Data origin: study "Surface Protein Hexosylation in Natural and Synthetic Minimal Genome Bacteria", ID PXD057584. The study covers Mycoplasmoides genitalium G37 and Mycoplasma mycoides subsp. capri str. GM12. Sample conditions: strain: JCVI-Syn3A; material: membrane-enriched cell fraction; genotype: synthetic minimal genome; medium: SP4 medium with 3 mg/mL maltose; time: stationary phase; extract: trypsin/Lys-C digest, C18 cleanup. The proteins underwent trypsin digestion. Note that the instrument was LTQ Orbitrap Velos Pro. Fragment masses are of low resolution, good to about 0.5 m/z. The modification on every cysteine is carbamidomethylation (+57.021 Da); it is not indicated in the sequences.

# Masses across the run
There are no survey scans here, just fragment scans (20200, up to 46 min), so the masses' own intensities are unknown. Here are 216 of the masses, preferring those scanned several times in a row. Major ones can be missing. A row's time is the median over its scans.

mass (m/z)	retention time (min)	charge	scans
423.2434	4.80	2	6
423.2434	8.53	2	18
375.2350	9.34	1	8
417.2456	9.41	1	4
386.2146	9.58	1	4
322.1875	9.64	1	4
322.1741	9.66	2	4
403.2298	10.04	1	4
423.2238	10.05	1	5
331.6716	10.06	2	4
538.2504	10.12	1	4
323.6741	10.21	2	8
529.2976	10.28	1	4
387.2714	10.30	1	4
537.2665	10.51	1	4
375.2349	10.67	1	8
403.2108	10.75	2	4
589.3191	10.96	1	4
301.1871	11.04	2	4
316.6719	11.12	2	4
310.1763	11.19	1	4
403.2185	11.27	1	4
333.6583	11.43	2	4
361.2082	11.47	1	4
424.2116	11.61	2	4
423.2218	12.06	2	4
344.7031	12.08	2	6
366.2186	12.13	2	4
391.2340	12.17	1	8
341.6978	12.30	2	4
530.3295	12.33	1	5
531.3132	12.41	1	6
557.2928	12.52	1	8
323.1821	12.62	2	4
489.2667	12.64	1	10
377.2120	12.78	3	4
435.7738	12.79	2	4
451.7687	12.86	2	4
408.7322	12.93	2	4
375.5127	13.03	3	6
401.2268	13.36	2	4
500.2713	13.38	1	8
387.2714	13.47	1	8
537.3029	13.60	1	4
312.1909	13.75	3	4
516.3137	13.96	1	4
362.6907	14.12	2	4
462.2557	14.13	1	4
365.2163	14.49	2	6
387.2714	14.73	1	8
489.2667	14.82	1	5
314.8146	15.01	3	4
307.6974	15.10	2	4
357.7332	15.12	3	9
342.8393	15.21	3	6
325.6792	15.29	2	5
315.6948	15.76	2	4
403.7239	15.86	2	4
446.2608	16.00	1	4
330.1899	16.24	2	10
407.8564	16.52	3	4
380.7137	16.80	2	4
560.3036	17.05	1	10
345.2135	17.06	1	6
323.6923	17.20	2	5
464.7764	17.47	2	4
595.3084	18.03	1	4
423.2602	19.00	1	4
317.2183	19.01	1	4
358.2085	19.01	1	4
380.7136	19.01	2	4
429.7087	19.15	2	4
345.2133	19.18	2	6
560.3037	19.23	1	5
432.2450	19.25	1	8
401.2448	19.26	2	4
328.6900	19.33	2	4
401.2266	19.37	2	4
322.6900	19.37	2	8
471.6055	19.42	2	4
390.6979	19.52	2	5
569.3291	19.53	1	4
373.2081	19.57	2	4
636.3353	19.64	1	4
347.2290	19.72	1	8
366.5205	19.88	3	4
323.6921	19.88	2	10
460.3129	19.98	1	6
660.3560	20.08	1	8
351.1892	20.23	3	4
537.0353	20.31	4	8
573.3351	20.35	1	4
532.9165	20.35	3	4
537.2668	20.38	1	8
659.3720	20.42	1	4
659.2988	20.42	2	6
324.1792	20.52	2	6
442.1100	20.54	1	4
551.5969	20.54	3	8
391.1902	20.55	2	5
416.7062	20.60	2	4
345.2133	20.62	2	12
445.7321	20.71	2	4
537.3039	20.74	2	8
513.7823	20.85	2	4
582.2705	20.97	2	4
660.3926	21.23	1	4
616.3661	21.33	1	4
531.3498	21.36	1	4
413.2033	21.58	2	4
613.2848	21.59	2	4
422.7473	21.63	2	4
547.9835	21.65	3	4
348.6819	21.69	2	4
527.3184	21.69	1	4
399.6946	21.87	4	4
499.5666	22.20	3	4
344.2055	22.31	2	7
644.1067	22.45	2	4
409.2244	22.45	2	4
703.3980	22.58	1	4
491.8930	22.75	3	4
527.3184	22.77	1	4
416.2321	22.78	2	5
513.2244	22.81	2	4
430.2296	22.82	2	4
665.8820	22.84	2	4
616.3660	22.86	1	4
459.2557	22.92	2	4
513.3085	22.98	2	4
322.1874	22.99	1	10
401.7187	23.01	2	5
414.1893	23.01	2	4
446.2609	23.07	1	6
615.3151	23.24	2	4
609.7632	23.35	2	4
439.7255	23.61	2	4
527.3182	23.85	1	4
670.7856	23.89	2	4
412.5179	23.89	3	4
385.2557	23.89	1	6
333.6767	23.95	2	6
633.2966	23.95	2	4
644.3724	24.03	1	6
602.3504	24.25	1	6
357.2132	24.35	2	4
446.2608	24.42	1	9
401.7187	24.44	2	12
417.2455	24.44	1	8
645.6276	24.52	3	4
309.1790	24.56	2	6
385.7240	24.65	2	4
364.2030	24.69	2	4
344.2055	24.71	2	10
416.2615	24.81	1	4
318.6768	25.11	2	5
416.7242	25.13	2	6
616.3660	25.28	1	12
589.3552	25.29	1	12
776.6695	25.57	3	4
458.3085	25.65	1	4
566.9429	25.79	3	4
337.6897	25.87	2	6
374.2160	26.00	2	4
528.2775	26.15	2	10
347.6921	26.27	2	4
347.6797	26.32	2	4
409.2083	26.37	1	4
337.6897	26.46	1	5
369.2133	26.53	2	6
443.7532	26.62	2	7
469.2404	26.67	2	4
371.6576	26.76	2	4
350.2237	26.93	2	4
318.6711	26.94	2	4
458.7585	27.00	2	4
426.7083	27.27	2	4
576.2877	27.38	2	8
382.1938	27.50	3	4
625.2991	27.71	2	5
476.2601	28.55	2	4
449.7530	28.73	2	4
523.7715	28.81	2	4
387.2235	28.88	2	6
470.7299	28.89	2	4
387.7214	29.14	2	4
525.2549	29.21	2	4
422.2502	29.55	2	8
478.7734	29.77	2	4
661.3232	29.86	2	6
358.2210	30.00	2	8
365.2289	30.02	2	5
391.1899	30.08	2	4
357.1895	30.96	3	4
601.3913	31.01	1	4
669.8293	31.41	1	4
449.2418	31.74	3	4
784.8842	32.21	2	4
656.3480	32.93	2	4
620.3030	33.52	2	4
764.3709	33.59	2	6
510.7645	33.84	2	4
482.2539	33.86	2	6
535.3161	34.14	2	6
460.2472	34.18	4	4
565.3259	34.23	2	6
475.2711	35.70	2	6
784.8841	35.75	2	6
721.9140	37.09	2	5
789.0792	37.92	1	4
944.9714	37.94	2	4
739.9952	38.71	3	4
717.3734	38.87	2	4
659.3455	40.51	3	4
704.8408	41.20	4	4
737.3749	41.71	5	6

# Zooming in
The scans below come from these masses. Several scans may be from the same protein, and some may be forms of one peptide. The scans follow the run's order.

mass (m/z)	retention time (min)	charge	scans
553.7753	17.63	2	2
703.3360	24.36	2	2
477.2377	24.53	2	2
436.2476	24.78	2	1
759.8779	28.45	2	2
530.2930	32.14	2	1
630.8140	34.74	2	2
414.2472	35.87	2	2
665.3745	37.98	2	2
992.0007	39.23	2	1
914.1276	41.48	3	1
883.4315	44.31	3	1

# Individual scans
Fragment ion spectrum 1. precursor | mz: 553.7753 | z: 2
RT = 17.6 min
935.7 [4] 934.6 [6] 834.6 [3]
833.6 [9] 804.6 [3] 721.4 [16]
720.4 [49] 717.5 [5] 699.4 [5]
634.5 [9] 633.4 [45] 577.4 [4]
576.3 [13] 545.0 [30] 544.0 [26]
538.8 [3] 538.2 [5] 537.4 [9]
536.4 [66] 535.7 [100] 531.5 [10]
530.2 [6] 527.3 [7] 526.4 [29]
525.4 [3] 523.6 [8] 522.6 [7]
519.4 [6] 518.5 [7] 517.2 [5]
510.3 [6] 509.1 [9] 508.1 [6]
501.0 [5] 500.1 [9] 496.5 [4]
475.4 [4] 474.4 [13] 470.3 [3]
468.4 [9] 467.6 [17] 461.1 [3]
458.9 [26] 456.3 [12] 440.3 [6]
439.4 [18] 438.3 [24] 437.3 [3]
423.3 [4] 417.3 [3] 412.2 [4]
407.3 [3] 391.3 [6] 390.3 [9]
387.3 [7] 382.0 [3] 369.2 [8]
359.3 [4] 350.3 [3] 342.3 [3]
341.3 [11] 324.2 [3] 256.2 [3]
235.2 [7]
Annotation:
m/z 390.3: y3+ +SQR
m/z 576.3: y5+ +GE
m/z 633.4: y6+ +G
m/z 720.4: y7+ +S
m/z 833.6: y8+ +L
m/z 417.3: y8++
m/z 934.6: y9+ +T
m/z 387.3: b4+
m/z 474.4: b5+ +S
m/z 531.5: b6+ +G
m/z 717.5: b8+ +GE
m/z 458.9: y9-H2O++
m/z 256.2: b3-H2O+
m/z 369.2: b4-H2O+
m/z 456.3: b5-H2O+
m/z 699.4: b8-H2O+
m/z 359.3: a4+
m/z 545.0: p-H2O++
m/z 475.4: b5+ M+1
m/z 577.4: y5+ M+1
m/z 634.5: y6+ M+1
m/z 721.4: y7+ M+1
m/z 834.6: y8+ M+1
m/z 935.7: y9+ M+1
Sequence: ATTLSGGESQR [99%]

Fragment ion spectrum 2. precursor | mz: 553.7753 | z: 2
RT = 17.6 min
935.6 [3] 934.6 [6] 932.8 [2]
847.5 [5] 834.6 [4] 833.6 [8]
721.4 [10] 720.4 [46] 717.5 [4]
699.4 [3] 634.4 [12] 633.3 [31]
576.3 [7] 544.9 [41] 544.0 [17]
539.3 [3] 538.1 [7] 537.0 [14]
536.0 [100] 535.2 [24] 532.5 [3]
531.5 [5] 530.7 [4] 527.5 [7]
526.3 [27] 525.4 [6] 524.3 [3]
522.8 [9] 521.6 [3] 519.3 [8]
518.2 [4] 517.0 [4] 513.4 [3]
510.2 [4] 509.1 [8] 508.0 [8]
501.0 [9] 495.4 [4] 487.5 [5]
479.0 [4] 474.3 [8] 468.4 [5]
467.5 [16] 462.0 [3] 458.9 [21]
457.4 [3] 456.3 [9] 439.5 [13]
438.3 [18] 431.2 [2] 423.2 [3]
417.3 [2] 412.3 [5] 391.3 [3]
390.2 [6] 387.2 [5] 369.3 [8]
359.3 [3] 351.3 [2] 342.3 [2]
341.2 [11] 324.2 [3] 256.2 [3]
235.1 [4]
Same precursor as scan 1 and at about the same time. Recurring here: that scan's b8+, y3+, y5+, y6+, y7+, y8+, y8++ and y9+.
Annotation:
m/z 390.2: y3+ +SQR
m/z 519.3: y4+ +E
m/z 576.3: y5+ +G
m/z 633.3: y6+ +G
m/z 720.4: y7+ +S
m/z 833.6: y8+ +L
m/z 417.3: y8++
m/z 934.6: y9+ +T
m/z 387.2: b4+
m/z 474.3: b5+ +S
m/z 717.5: b8+ +GGE
m/z 458.9: y9-H2O++
m/z 256.2: b3-H2O+
m/z 369.3: b4-H2O+
m/z 456.3: b5-H2O+
m/z 513.4: b6-H2O+
m/z 699.4: b8-H2O+
m/z 359.3: a4+
m/z 544.9: p-H2O++
m/z 457.4: b5-H2O+ M+1
m/z 634.4: y6+ M+1
m/z 721.4: y7+ M+1
m/z 834.6: y8+ M+1
m/z 935.6: y9+ M+1
Sequence: ATTLSGGESQR [99%]

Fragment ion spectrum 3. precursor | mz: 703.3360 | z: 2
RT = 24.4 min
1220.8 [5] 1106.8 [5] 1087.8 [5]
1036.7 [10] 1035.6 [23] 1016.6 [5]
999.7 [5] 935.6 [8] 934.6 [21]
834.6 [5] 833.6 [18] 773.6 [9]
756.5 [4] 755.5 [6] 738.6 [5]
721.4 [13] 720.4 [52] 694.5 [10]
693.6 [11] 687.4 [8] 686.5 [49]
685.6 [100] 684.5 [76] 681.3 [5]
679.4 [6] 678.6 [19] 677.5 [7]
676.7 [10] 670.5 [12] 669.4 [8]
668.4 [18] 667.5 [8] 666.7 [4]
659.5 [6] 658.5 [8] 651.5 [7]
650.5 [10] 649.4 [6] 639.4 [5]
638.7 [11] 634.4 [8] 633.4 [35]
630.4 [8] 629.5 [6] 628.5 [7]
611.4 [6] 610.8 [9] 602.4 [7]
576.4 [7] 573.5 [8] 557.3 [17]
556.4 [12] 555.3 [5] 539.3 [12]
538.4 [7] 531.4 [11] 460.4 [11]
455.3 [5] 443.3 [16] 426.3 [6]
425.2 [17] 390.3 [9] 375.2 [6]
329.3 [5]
Compared with scan 1, this peptide measures about 299.12 Da heavier. Recurring here: scan 1's y3+, y5+, y6+, y7+, y8+ and y9+. Shifted by that mass: scan 1's b5+ to 773.6 (b8+ here), b8+ to 1016.6 (b11+ here).
Annotation:
m/z 390.3: y3+ +SQR
m/z 576.4: y5+ +GE
m/z 633.4: y6+ +G
m/z 720.4: y7+ +S
m/z 833.6: y8+ +L
m/z 934.6: y9+ +T
m/z 1035.6: y10+ +T
m/z 1106.8: y11+ +A
m/z 1220.8: y12+ +N
m/z 610.8: y12++
m/z 573.5: b6+
m/z 773.6: b8+ +LS
m/z 1016.6: b11+ +GGE
m/z 455.3: b5-NH3+
m/z 555.3: b6-H2O+
m/z 556.4: b6-NH3+
m/z 668.4: b7-H2O+
m/z 755.5: b8-H2O+
m/z 658.5: a7+
m/z 634.4: y6+ M+1
m/z 721.4: y7+ M+1
m/z 834.6: y8+ M+1
m/z 935.6: y9+ M+1
m/z 1036.7: y10+ M+1
Sequence: GQNATTLSGGESQR [99%]

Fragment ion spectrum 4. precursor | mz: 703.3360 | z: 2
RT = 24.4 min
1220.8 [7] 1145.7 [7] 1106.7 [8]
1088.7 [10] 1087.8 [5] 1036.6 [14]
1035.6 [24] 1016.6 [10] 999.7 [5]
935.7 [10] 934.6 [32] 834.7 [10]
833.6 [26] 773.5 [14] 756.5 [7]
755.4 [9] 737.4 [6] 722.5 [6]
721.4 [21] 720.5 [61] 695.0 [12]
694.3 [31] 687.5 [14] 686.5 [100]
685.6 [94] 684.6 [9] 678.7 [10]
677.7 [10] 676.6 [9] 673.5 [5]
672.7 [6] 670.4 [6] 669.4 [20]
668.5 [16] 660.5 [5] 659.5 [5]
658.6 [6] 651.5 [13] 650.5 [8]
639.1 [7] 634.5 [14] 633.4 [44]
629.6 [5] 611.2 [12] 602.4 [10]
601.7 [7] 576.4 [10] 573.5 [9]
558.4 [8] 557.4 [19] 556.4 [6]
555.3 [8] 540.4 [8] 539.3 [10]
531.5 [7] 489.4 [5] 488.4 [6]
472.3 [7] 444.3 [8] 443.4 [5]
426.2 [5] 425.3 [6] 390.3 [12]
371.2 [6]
The same precursor as scan 3 and at about the same time. Shared peaks include scan 3's y6+, y7+, y8+, y9+, y10+, y11+, y12+ and y12++.
Annotation:
m/z 390.3: y3+ +SQR
m/z 576.4: y5+ +GE
m/z 633.4: y6+ +G
m/z 720.5: y7+ +S
m/z 833.6: y8+ +L
m/z 934.6: y9+ +T
m/z 1035.6: y10+ +T
m/z 1106.7: y11+ +A
m/z 1220.8: y12+ +N
m/z 611.2: y12++
m/z 371.2: b4+
m/z 472.3: b5+ +T
m/z 573.5: b6+ +T
m/z 686.5: b7+ +L
m/z 773.5: b8+ +S
m/z 1016.6: b11+ +GGE
m/z 1088.7: y11-H2O+
m/z 555.3: b6-H2O+
m/z 668.5: b7-H2O+
m/z 669.4: b7-NH3+
m/z 999.7: b11-NH3+
m/z 444.3: a5+
m/z 694.3: p-H2O++
m/z 634.5: y6+ M+1
m/z 670.4: b7-NH3+ M+1
m/z 687.5: b7+ M+1
m/z 721.4: y7+ M+1
m/z 834.7: y8+ M+1
m/z 935.7: y9+ M+1
m/z 1036.6: y10+ M+1
Sequence: GQNATTLSGGESQR [99%]

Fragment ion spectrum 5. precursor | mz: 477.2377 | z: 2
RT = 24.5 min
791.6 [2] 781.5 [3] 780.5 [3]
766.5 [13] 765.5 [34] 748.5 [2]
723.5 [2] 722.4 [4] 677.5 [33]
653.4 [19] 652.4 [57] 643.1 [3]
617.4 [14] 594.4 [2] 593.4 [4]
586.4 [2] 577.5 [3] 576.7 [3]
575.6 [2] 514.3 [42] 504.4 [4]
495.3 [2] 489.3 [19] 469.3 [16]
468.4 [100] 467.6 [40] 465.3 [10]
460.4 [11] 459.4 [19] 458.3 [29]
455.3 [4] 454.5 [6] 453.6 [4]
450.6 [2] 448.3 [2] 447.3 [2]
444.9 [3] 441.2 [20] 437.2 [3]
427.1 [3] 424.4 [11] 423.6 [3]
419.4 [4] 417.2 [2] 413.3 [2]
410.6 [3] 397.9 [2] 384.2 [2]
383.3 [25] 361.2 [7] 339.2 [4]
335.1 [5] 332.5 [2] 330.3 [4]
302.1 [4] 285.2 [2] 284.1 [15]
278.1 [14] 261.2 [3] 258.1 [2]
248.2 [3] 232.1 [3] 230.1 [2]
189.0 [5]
Annotation:
m/z 232.1: y2+ +GR
m/z 361.2: y3+ +E
m/z 489.3: y4+ +Q
m/z 652.4: y5+ +Y
m/z 765.5: y6+ +I
m/z 383.3: y6++
m/z 465.3: b4+
m/z 593.4: b5+ +Q
m/z 722.4: b6+ +E
m/z 748.5: y6-NH3+
m/z 284.1: b3-H2O+
m/z 447.3: b4-H2O+
m/z 468.4: p-H2O++
m/z 594.4: b5+ M+1
m/z 653.4: y5+ M+1
m/z 723.5: b6+ M+1
m/z 766.5: y6+ M+1
Sequence: STIYQEGR [99%]

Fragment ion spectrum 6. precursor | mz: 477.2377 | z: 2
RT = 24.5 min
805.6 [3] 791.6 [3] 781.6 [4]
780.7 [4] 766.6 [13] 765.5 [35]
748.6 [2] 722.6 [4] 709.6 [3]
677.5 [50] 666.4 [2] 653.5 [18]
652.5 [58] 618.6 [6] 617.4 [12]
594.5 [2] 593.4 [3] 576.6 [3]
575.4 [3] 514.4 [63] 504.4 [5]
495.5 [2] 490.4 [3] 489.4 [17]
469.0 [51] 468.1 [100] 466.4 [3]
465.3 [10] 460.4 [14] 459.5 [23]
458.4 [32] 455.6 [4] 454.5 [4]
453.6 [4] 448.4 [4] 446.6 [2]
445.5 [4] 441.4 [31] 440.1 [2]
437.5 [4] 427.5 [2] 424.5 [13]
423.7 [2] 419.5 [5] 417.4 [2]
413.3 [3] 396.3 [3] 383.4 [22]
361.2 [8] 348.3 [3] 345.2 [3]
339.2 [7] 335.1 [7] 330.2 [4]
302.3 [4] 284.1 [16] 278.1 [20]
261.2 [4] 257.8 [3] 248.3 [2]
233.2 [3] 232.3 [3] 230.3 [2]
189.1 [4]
The same precursor as scan 5 and at about the same time. The peaks in common include scan 5's b5+, b6+, y2+, y3+, y4+, y5+, y6+ and y6++.
Annotation:
m/z 232.3: y2+ +GR
m/z 361.2: y3+ +E
m/z 489.4: y4+ +Q
m/z 652.5: y5+ +Y
m/z 765.5: y6+ +I
m/z 383.4: y6++
m/z 302.3: b3+ +STI
m/z 465.3: b4+ +Y
m/z 593.4: b5+ +Q
m/z 722.6: b6+ +E
m/z 284.1: b3-H2O+
m/z 575.4: b5-H2O+
m/z 468.1: p-H2O++
m/z 466.4: b4+ M+1
m/z 490.4: y4+ M+1
m/z 653.5: y5+ M+1
m/z 766.6: y6+ M+1
Sequence: STIYQEGR [98%]

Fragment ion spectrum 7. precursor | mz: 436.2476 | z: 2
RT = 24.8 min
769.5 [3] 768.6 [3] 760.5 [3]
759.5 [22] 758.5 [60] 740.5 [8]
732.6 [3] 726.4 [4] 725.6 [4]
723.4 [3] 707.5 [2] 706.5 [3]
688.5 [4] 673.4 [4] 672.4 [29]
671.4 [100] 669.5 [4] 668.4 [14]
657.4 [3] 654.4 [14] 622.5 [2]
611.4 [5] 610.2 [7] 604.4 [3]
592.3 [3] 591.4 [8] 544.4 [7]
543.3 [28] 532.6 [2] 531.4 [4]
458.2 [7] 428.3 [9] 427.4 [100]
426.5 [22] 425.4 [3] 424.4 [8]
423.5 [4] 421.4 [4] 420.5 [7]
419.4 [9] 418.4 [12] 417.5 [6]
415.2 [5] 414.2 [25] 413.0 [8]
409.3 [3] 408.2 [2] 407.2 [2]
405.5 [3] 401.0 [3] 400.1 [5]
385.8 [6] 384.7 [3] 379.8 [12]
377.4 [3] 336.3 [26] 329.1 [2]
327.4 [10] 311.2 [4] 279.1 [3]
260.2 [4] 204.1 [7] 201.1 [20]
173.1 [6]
Annotation:
m/z 204.1: y2+ +GK
m/z 414.2: y4+ +PI
m/z 543.3: y5+ +E
m/z 671.4: y6+ +Q
m/z 336.3: y6++
m/z 758.5: y7+ +S
m/z 379.8: y7++
m/z 201.1: b2+ +IS
m/z 329.1: b3+ +Q
m/z 458.2: b4+ +E
m/z 668.4: b6+ +PI
m/z 654.4: y6-NH3+
m/z 327.4: y6-H2O++
m/z 740.5: y7-H2O+
m/z 311.2: b3-H2O+
m/z 173.1: a2+
m/z 427.4: p-H2O++
m/z 415.2: y4+ M+1
m/z 544.4: y5+ M+1
m/z 669.5: b6+ M+1
m/z 672.4: y6+ M+1
m/z 759.5: y7+ M+1
Sequence: ISQEPIGK [99%]

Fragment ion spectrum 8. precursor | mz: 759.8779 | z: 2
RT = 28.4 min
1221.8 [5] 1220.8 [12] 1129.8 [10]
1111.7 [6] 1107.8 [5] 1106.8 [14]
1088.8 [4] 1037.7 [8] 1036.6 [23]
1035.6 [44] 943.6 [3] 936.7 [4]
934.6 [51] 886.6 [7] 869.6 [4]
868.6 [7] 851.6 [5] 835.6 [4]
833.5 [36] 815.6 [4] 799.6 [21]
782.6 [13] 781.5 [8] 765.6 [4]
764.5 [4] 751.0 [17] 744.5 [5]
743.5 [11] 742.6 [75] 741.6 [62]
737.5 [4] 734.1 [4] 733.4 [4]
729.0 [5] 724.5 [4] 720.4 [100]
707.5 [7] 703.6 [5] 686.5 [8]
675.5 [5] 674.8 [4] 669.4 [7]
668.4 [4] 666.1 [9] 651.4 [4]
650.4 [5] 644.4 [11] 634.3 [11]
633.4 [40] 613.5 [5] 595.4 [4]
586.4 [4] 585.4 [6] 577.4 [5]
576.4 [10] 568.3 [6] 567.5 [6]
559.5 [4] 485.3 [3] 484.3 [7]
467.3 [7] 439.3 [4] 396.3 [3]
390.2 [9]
Compared with scan 3, this peptide measures about 113.08 Da heavier. Shared peaks include scan 3's y5+, y6+, y7+, y8+, y9+, y10+, y11+ and y12+. Moved by the same mass: scan 3's b6+ to 686.5 (b7+ here), b8+ to 886.6 (b9+ here), b11+ to 1129.8 (b12+ here).
Annotation:
m/z 390.2: y3+ +SQR
m/z 576.4: y5+ +GE
m/z 633.4: y6+ +G
m/z 720.4: y7+ +S
m/z 833.5: y8+ +L
m/z 934.6: y9+ +T
m/z 1035.6: y10+ +T
m/z 1106.8: y11+ +A
m/z 1220.8: y12+ +N
m/z 484.3: b5+
m/z 585.4: b6+ +T
m/z 686.5: b7+ +T
m/z 799.6: b8+ +L
m/z 886.6: b9+ +S
m/z 943.6: b10+ +G
m/z 1129.8: b12+ +GE
m/z 815.6: y8-H2O+
m/z 1088.8: y11-H2O+
m/z 666.1: y13-H2O++
m/z 396.3: b4-NH3+
m/z 467.3: b5-NH3+
m/z 567.5: b6-H2O+
m/z 568.3: b6-NH3+
m/z 668.4: b7-H2O+
m/z 669.4: b7-NH3+
m/z 781.5: b8-H2O+
m/z 782.6: b8-NH3+
m/z 868.6: b9-H2O+
m/z 1111.7: b12-H2O+
m/z 751.0: p-H2O++
m/z 577.4: y5+ M+1
m/z 634.3: y6+ M+1
m/z 1036.6: y10+ M+1
m/z 1107.8: y11+ M+1
m/z 1221.8: y12+ M+1
Sequence: LGQNATTLSGGESQR [99%]

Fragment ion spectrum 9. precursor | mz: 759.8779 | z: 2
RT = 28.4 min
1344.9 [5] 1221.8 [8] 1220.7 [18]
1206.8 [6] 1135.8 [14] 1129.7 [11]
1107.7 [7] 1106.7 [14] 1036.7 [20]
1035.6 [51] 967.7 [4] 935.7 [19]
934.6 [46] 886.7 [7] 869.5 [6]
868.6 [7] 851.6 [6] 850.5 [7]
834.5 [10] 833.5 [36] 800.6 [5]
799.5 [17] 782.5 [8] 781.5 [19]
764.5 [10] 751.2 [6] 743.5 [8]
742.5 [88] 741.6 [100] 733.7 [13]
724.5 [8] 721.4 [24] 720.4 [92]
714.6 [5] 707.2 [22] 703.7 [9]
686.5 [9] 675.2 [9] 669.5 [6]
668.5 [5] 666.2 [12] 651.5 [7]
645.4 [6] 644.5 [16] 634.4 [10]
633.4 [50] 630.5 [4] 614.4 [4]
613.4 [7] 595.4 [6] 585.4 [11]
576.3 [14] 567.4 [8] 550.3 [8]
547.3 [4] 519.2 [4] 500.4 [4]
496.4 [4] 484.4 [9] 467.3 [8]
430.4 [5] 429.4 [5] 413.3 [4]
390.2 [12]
The same precursor as scan 8 and at about the same time. Shared peaks include that scan's y5+, y6+, y7+, y8+, y9+, y10+, y11+ and y12+.
Annotation:
m/z 390.2: y3+ +SQR
m/z 519.2: y4+ +E
m/z 576.3: y5+ +G
m/z 633.4: y6+ +G
m/z 720.4: y7+ +S
m/z 833.5: y8+ +L
m/z 934.6: y9+ +T
m/z 1035.6: y10+ +T
m/z 1106.7: y11+ +A
m/z 1220.7: y12+ +N
m/z 675.2: y13++ +Q
m/z 703.7: y14++ +G
m/z 413.3: b4+
m/z 484.4: b5+ +A
m/z 585.4: b6+ +T
m/z 686.5: b7+ +T
m/z 799.5: b8+ +L
m/z 886.7: b9+ +S
m/z 1129.7: b12+ +GGE
m/z 666.2: y13-H2O++
m/z 467.3: b5-NH3+
m/z 567.4: b6-H2O+
m/z 668.5: b7-H2O+
m/z 669.5: b7-NH3+
m/z 781.5: b8-H2O+
m/z 868.6: b9-H2O+
m/z 751.2: p-H2O++
m/z 634.4: y6+ M+1
m/z 721.4: y7+ M+1
m/z 800.6: b8+ M+1
m/z 834.5: y8+ M+1
m/z 935.7: y9+ M+1
m/z 1036.7: y10+ M+1
m/z 1107.7: y11+ M+1
m/z 1221.8: y12+ M+1
Sequence: LGQNATTLSGGESQR [99%]

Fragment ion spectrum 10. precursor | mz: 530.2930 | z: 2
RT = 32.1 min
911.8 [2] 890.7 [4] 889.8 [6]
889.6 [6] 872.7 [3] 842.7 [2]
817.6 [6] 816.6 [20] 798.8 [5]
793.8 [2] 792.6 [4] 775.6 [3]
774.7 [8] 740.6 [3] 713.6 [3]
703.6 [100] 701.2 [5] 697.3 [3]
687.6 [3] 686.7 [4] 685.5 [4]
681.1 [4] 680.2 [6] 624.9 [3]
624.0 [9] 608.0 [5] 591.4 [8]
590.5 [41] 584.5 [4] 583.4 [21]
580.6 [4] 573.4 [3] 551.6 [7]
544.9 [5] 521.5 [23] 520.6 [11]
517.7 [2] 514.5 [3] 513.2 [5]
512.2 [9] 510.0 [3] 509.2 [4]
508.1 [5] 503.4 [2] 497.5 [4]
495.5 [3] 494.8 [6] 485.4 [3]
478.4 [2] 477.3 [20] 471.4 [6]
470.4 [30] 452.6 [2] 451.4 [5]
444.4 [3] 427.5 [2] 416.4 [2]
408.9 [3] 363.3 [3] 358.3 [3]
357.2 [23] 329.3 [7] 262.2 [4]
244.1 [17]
Annotation:
m/z 262.2: y2+ +SR
m/z 363.3: y3+ +T
m/z 477.3: y4+ +N
m/z 590.5: y5+ +I
m/z 703.6: y6+ +L
m/z 816.6: y7+ +I
m/z 244.1: b3+ +DGA
m/z 357.2: b4+ +I
m/z 470.4: b5+ +L
m/z 583.4: b6+ +I
m/z 573.4: y5-NH3+
m/z 685.5: y6-H2O+
m/z 329.3: a4+
m/z 521.5: p-H2O++
m/z 358.3: b4+ M+1
m/z 471.4: b5+ M+1
m/z 478.4: y4+ M+1
m/z 584.5: b6+ M+1
m/z 591.4: y5+ M+1
m/z 817.6: y7+ M+1
Sequence: DGAILINTSR [99%]

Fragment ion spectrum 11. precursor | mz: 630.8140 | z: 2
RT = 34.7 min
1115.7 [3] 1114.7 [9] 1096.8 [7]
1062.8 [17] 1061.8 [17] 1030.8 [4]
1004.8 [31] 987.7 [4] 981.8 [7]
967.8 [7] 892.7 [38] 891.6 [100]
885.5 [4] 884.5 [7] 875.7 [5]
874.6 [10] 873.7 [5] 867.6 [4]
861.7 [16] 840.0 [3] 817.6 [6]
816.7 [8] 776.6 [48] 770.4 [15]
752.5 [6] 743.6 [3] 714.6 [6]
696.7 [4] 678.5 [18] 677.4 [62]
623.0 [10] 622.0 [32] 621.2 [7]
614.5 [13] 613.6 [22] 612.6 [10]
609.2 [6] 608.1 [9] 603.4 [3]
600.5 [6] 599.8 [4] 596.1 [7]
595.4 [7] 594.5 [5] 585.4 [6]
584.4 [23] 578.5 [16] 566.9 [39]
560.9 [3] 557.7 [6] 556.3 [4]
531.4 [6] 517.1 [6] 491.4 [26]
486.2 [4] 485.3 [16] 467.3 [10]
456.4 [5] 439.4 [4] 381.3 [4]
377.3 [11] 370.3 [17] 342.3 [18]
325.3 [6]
Annotation:
m/z 377.3: y3+ +TEK
m/z 491.4: y4+ +N
m/z 677.4: y5+ +W
m/z 776.6: y6+ +V
m/z 891.6: y7+ +D
m/z 1004.8: y8+ +L
m/z 1061.8: y9+ +G
m/z 531.4: y9++
m/z 566.9: y10++ +A
m/z 370.3: b5+
m/z 485.3: b6+ +D
m/z 584.4: b7+ +V
m/z 770.4: b8+ +W
m/z 884.5: b9+ +N
m/z 1114.7: b11+ +TE
m/z 467.3: b6-H2O+
m/z 752.5: b8-H2O+
m/z 867.6: b9-NH3+
m/z 342.3: a5+
m/z 622.0: p-H2O++
m/z 486.2: b6+ M+1
m/z 585.4: b7+ M+1
m/z 678.5: y5+ M+1
m/z 885.5: b9+ M+1
m/z 892.7: y7+ M+1
Sequence: AGAGLDVWNTEK [99%]

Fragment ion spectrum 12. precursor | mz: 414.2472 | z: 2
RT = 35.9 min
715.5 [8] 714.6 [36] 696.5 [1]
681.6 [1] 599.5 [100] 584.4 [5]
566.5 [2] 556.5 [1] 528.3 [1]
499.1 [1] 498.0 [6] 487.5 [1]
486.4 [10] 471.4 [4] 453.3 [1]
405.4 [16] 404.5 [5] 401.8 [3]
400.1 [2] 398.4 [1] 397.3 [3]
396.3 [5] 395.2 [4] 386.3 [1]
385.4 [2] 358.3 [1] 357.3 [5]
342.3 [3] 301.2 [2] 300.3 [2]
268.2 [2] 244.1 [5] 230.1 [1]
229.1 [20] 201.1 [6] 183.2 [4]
Annotation:
m/z 244.1: y2+ +PK
m/z 357.3: y3+ +L
m/z 486.4: y4+ +E
m/z 599.5: y5+ +L
m/z 714.6: y6+ +D
m/z 229.1: b2+ +ID
m/z 342.3: b3+ +L
m/z 471.4: b4+ +E
m/z 584.4: b5+ +L
m/z 201.1: a2+
m/z 405.4: p-H2O++
m/z 358.3: y3+ M+1
m/z 487.5: y4+ M+1
m/z 715.5: y6+ M+1
Sequence: IDLELPK [99%]

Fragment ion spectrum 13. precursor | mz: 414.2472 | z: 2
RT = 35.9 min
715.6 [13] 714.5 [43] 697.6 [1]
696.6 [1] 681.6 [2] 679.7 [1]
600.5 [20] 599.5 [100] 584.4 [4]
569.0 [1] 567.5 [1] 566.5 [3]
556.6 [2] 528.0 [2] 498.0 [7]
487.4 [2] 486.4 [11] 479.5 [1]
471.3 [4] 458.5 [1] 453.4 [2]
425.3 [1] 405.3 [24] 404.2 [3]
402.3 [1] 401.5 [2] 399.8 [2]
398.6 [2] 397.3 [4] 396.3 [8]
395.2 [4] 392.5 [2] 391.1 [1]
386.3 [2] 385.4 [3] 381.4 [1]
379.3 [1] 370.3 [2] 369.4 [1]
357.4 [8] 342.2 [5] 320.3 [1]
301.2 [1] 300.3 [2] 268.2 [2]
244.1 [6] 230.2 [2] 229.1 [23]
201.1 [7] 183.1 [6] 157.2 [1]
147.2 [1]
The same precursor as scan 12 and at about the same time. The peaks in common include scan 12's b3+, b4+, b5+, y2+, y3+, y4+, y5+ and y6+.
Annotation:
m/z 244.1: y2+ +PK
m/z 357.4: y3+ +L
m/z 486.4: y4+ +E
m/z 599.5: y5+ +L
m/z 714.5: y6+ +D
m/z 229.1: b2+ +ID
m/z 342.2: b3+ +L
m/z 471.3: b4+ +E
m/z 584.4: b5+ +L
m/z 566.5: b5-H2O+
m/z 201.1: a2+
m/z 405.3: p-H2O++
m/z 487.4: y4+ M+1
m/z 567.5: b5-H2O+ M+1
m/z 600.5: y5+ M+1
m/z 715.6: y6+ M+1
Sequence: IDLELPK [99%]

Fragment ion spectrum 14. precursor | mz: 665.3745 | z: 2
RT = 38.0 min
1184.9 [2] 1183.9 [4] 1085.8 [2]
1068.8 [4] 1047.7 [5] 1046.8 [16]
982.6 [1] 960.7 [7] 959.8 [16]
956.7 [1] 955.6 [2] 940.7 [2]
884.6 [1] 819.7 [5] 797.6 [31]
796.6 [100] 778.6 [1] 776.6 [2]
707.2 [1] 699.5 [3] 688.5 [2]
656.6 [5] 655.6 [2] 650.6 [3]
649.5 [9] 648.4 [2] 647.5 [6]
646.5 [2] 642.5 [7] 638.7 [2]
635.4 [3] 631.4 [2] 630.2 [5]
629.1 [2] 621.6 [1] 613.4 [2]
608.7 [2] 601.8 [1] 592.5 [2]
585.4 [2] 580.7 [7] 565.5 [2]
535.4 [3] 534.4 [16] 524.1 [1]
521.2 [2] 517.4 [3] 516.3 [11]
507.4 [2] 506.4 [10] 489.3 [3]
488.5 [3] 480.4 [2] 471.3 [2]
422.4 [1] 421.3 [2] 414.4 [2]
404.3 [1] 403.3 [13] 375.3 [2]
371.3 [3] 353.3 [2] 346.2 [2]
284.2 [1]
Annotation:
m/z 375.3: y3+ +LDK
m/z 488.5: y4+ +I
m/z 585.4: y5+ +P
m/z 642.5: y6+ +G
m/z 699.5: y7+ +G
m/z 796.6: y8+ +P
m/z 959.8: y9+ +Y
m/z 1046.8: y10+ +S
m/z 580.7: y11++ +L
m/z 371.3: b4+
m/z 534.4: b5+ +Y
m/z 955.6: b10+
m/z 1068.8: b11+ +L
m/z 1183.9: b12+ +D
m/z 516.3: b5-H2O+
m/z 613.4: b6-H2O+
m/z 506.4: a5+
m/z 656.6: p-H2O++
m/z 517.4: b5-H2O+ M+1
m/z 535.4: b5+ M+1
m/z 797.6: y8+ M+1
m/z 956.7: b10+ M+1
m/z 960.7: y9+ M+1
m/z 1047.7: y10+ M+1
m/z 1184.9: b12+ M+1
Sequence: LGLSYPGGPILDK [99%]

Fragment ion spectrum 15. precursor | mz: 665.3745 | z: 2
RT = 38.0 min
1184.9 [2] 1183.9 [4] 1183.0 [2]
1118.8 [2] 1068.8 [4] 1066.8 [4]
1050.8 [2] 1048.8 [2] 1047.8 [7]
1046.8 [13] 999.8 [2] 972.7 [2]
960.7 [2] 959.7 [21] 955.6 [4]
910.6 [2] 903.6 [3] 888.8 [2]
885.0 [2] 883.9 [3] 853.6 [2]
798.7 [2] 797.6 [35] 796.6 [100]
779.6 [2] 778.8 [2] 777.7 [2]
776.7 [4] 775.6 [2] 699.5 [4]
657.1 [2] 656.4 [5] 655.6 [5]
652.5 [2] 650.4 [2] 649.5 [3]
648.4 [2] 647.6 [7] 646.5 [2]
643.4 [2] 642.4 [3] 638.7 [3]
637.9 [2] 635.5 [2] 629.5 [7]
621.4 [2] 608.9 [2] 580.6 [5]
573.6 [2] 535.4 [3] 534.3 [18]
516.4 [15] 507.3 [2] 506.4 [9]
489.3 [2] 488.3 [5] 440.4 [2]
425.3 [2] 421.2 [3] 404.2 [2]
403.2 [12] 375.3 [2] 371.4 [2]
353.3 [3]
Same precursor as scan 14 and at about the same time. Recurring here: scan 14's b12+, y4+, y6+, y7+, y8+, y9+, y10+ and y11++.
Annotation:
m/z 488.3: y4+
m/z 642.4: y6+ +GP
m/z 699.5: y7+ +G
m/z 796.6: y8+ +P
m/z 959.7: y9+ +Y
m/z 1046.8: y10+ +S
m/z 580.6: y11++ +L
m/z 534.3: b5+
m/z 955.6: b10+
m/z 1068.8: b11+ +L
m/z 1183.9: b12+ +D
m/z 353.3: b4-H2O+
m/z 516.4: b5-H2O+
m/z 506.4: a5+
m/z 535.4: b5+ M+1
m/z 643.4: y6+ M+1
m/z 797.6: y8+ M+1
m/z 960.7: y9+ M+1
m/z 1047.8: y10+ M+1
m/z 1184.9: b12+ M+1
Sequence: LGLSYPGGPILDK [99%]

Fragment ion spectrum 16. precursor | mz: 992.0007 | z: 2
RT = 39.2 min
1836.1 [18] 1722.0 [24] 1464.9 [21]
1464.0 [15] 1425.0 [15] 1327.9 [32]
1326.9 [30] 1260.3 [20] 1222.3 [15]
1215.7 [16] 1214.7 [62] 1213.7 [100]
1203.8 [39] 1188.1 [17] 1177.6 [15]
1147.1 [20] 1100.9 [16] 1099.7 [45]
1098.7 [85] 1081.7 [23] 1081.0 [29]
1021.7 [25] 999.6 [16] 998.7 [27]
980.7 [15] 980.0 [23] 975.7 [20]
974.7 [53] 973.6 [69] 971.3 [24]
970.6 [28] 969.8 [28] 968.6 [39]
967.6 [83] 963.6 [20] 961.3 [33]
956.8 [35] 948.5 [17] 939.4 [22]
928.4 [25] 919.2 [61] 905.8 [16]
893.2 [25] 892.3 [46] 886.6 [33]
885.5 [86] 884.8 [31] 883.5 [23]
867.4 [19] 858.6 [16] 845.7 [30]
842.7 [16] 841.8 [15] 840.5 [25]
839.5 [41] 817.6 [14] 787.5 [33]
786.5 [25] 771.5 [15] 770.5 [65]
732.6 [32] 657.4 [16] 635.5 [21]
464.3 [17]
Annotation:
m/z 464.3: y4+
m/z 787.5: y7+ +GHE
m/z 1098.7: y10+ +IPT
m/z 1213.7: y11+ +D
m/z 1326.9: y12+ +I
m/z 1464.0: y13+ +H
m/z 732.6: y13++
m/z 892.3: y16++ +GFD
m/z 657.4: b6+
m/z 770.5: b7+ +I
m/z 885.5: b8+ +D
m/z 998.7: b9+ +I
m/z 845.7: b16++
m/z 919.2: b17++ +F
m/z 1081.7: y10-NH3+
m/z 867.4: b8-H2O+
m/z 980.7: b9-H2O+
m/z 771.5: b7+ M+1
m/z 886.6: b8+ M+1
m/z 999.6: b9+ M+1
m/z 1099.7: y10+ M+1
m/z 1214.7: y11+ M+1
Sequence: TVGFDHIDIPTGHELGFK [99%]

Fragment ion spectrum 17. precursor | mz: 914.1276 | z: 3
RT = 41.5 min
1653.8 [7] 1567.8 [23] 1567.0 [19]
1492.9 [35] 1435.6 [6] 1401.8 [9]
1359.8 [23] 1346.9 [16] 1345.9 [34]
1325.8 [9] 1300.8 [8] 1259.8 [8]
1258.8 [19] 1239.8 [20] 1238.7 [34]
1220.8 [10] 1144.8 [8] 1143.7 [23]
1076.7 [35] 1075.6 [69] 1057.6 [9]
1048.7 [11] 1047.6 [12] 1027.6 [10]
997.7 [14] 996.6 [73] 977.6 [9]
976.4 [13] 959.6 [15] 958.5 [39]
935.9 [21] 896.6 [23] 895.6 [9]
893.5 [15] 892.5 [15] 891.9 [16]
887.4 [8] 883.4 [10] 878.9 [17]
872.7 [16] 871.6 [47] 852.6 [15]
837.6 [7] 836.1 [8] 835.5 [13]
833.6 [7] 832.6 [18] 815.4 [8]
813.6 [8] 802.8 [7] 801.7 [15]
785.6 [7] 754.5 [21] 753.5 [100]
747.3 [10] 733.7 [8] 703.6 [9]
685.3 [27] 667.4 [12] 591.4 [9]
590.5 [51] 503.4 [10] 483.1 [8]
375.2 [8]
Annotation:
m/z 503.4: y4+
m/z 590.5: y5+ +S
m/z 703.6: y6+ +I
m/z 871.6: y8+ +PA
m/z 958.5: y9+ +S
m/z 835.5: b16++
m/z 891.9: b17++ +L
m/z 1653.8: y16-H2O+
m/z 733.7: b14-H2O++
m/z 591.4: y5+ M+1
m/z 872.7: y8+ M+1
m/z 959.6: y9+ M+1
Sequence: [Gln->pyro-Glu]-QFLGGNEKPDVDSIEGLSPAISIDQK [90%]

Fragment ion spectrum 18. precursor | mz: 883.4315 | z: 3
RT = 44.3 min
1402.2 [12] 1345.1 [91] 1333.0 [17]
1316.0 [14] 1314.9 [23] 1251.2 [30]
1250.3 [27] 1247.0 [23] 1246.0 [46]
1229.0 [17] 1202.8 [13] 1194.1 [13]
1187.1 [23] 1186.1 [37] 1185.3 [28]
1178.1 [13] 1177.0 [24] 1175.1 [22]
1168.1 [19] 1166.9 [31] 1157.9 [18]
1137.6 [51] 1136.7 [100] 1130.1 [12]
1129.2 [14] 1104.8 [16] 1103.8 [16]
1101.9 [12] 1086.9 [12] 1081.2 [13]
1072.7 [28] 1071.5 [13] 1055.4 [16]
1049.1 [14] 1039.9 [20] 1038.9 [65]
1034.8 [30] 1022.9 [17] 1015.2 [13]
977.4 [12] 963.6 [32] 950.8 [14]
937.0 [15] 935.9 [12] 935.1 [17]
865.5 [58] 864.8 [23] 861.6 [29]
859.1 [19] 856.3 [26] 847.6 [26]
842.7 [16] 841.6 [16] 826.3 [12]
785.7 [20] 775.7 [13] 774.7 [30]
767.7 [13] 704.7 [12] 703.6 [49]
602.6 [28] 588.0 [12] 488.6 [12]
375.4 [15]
Annotation:
m/z 375.4: y3+ +VEK
m/z 488.6: y4+ +I
m/z 602.6: y5+ +N
m/z 703.6: y6+ +T
m/z 774.7: y7+ +A
m/z 1038.9: y9+ +YT
m/z 1166.9: y10+ +Q
m/z 1081.2: y19++
m/z 841.6: b7+
m/z 1103.8: b9+ +DF
m/z 1022.9: b18++
m/z 1250.3: b22++
m/z 1177.0: b21-H2O++
m/z 704.7: y6+ M+1
m/z 775.7: y7+ M+1
m/z 1039.9: y9+ M+1
Sequence: NQEINLEDFAASFQYTATNIVEK picked at isotope +3 [35%]; N[Deamidated]QEINLEDFAASFQYTATNIVEK picked at isotope +2 [30%]; NQEIN[Deamidated]LEDFAASFQYTATNIVEK picked at isotope +2 [15%]; NQ[Deamidated]EINLEDFAASFQYTATNIVEK picked at isotope +2 [5%]

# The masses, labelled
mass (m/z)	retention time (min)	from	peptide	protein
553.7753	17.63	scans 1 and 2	ATTLSGGESQR	uvrA
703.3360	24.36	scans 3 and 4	GQNATTLSGGESQR	uvrA
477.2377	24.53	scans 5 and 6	STIYQEGR	uvrA
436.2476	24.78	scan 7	ISQEPIGK	uvrA
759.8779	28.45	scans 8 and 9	LGQNATTLSGGESQR	uvrA
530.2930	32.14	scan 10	DGAILINTSR	NAD binding domain of 6-phosphogluconate dehydrogenase family protein (A0AAE2JTF9)
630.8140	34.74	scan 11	AGAGLDVWNTEK	NAD binding domain of 6-phosphogluconate dehydrogenase family protein (A0AAE2JTF9)
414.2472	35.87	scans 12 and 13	IDLELPK	uvrA
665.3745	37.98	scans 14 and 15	LGLSYPGGPILDK	tsaD
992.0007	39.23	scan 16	TVGFDHIDIPTGHELGFK	NAD binding domain of 6-phosphogluconate dehydrogenase family protein (A0AAE2JTF9)
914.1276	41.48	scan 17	[Gln->pyro-Glu]-QFLGGNEKPDVDSIEGLSPAISIDQK	uvrA
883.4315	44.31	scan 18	NQEINLEDFAASFQYTATNIVEK picked at isotope +3 (uncertain)	tsaD

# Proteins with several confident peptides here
- Scans 1, 2, 3, 4, 5, 6, 7, 8, 9, 12, 13 and 17: 7 peptides of UvrABC system protein A (uvrA, A0AAE2EHZ1, Mycoplasma mycoides). These scans cover residues 19-25, 45-52, 65-90, 490-500, 691-698 and 826-840 of its 946 residues.
- Scans 10, 11 and 16: 3 peptides of NAD binding domain of 6-phosphogluconate dehydrogenase family protein (TS59_0034, A0AAE2JTF9, Mycoplasma mycoides). These scans cover residues 76-93, 226-235 and 254-265 of its 328 residues.
- Scans 14, 15 and 18: 2 peptides of tRNA N6-adenosine threonylcarbamoyltransferase (tsaD, A0AAE2EIN6, Mycoplasma mycoides). These scans cover residues 171-183 and 226-248 of its 319 residues.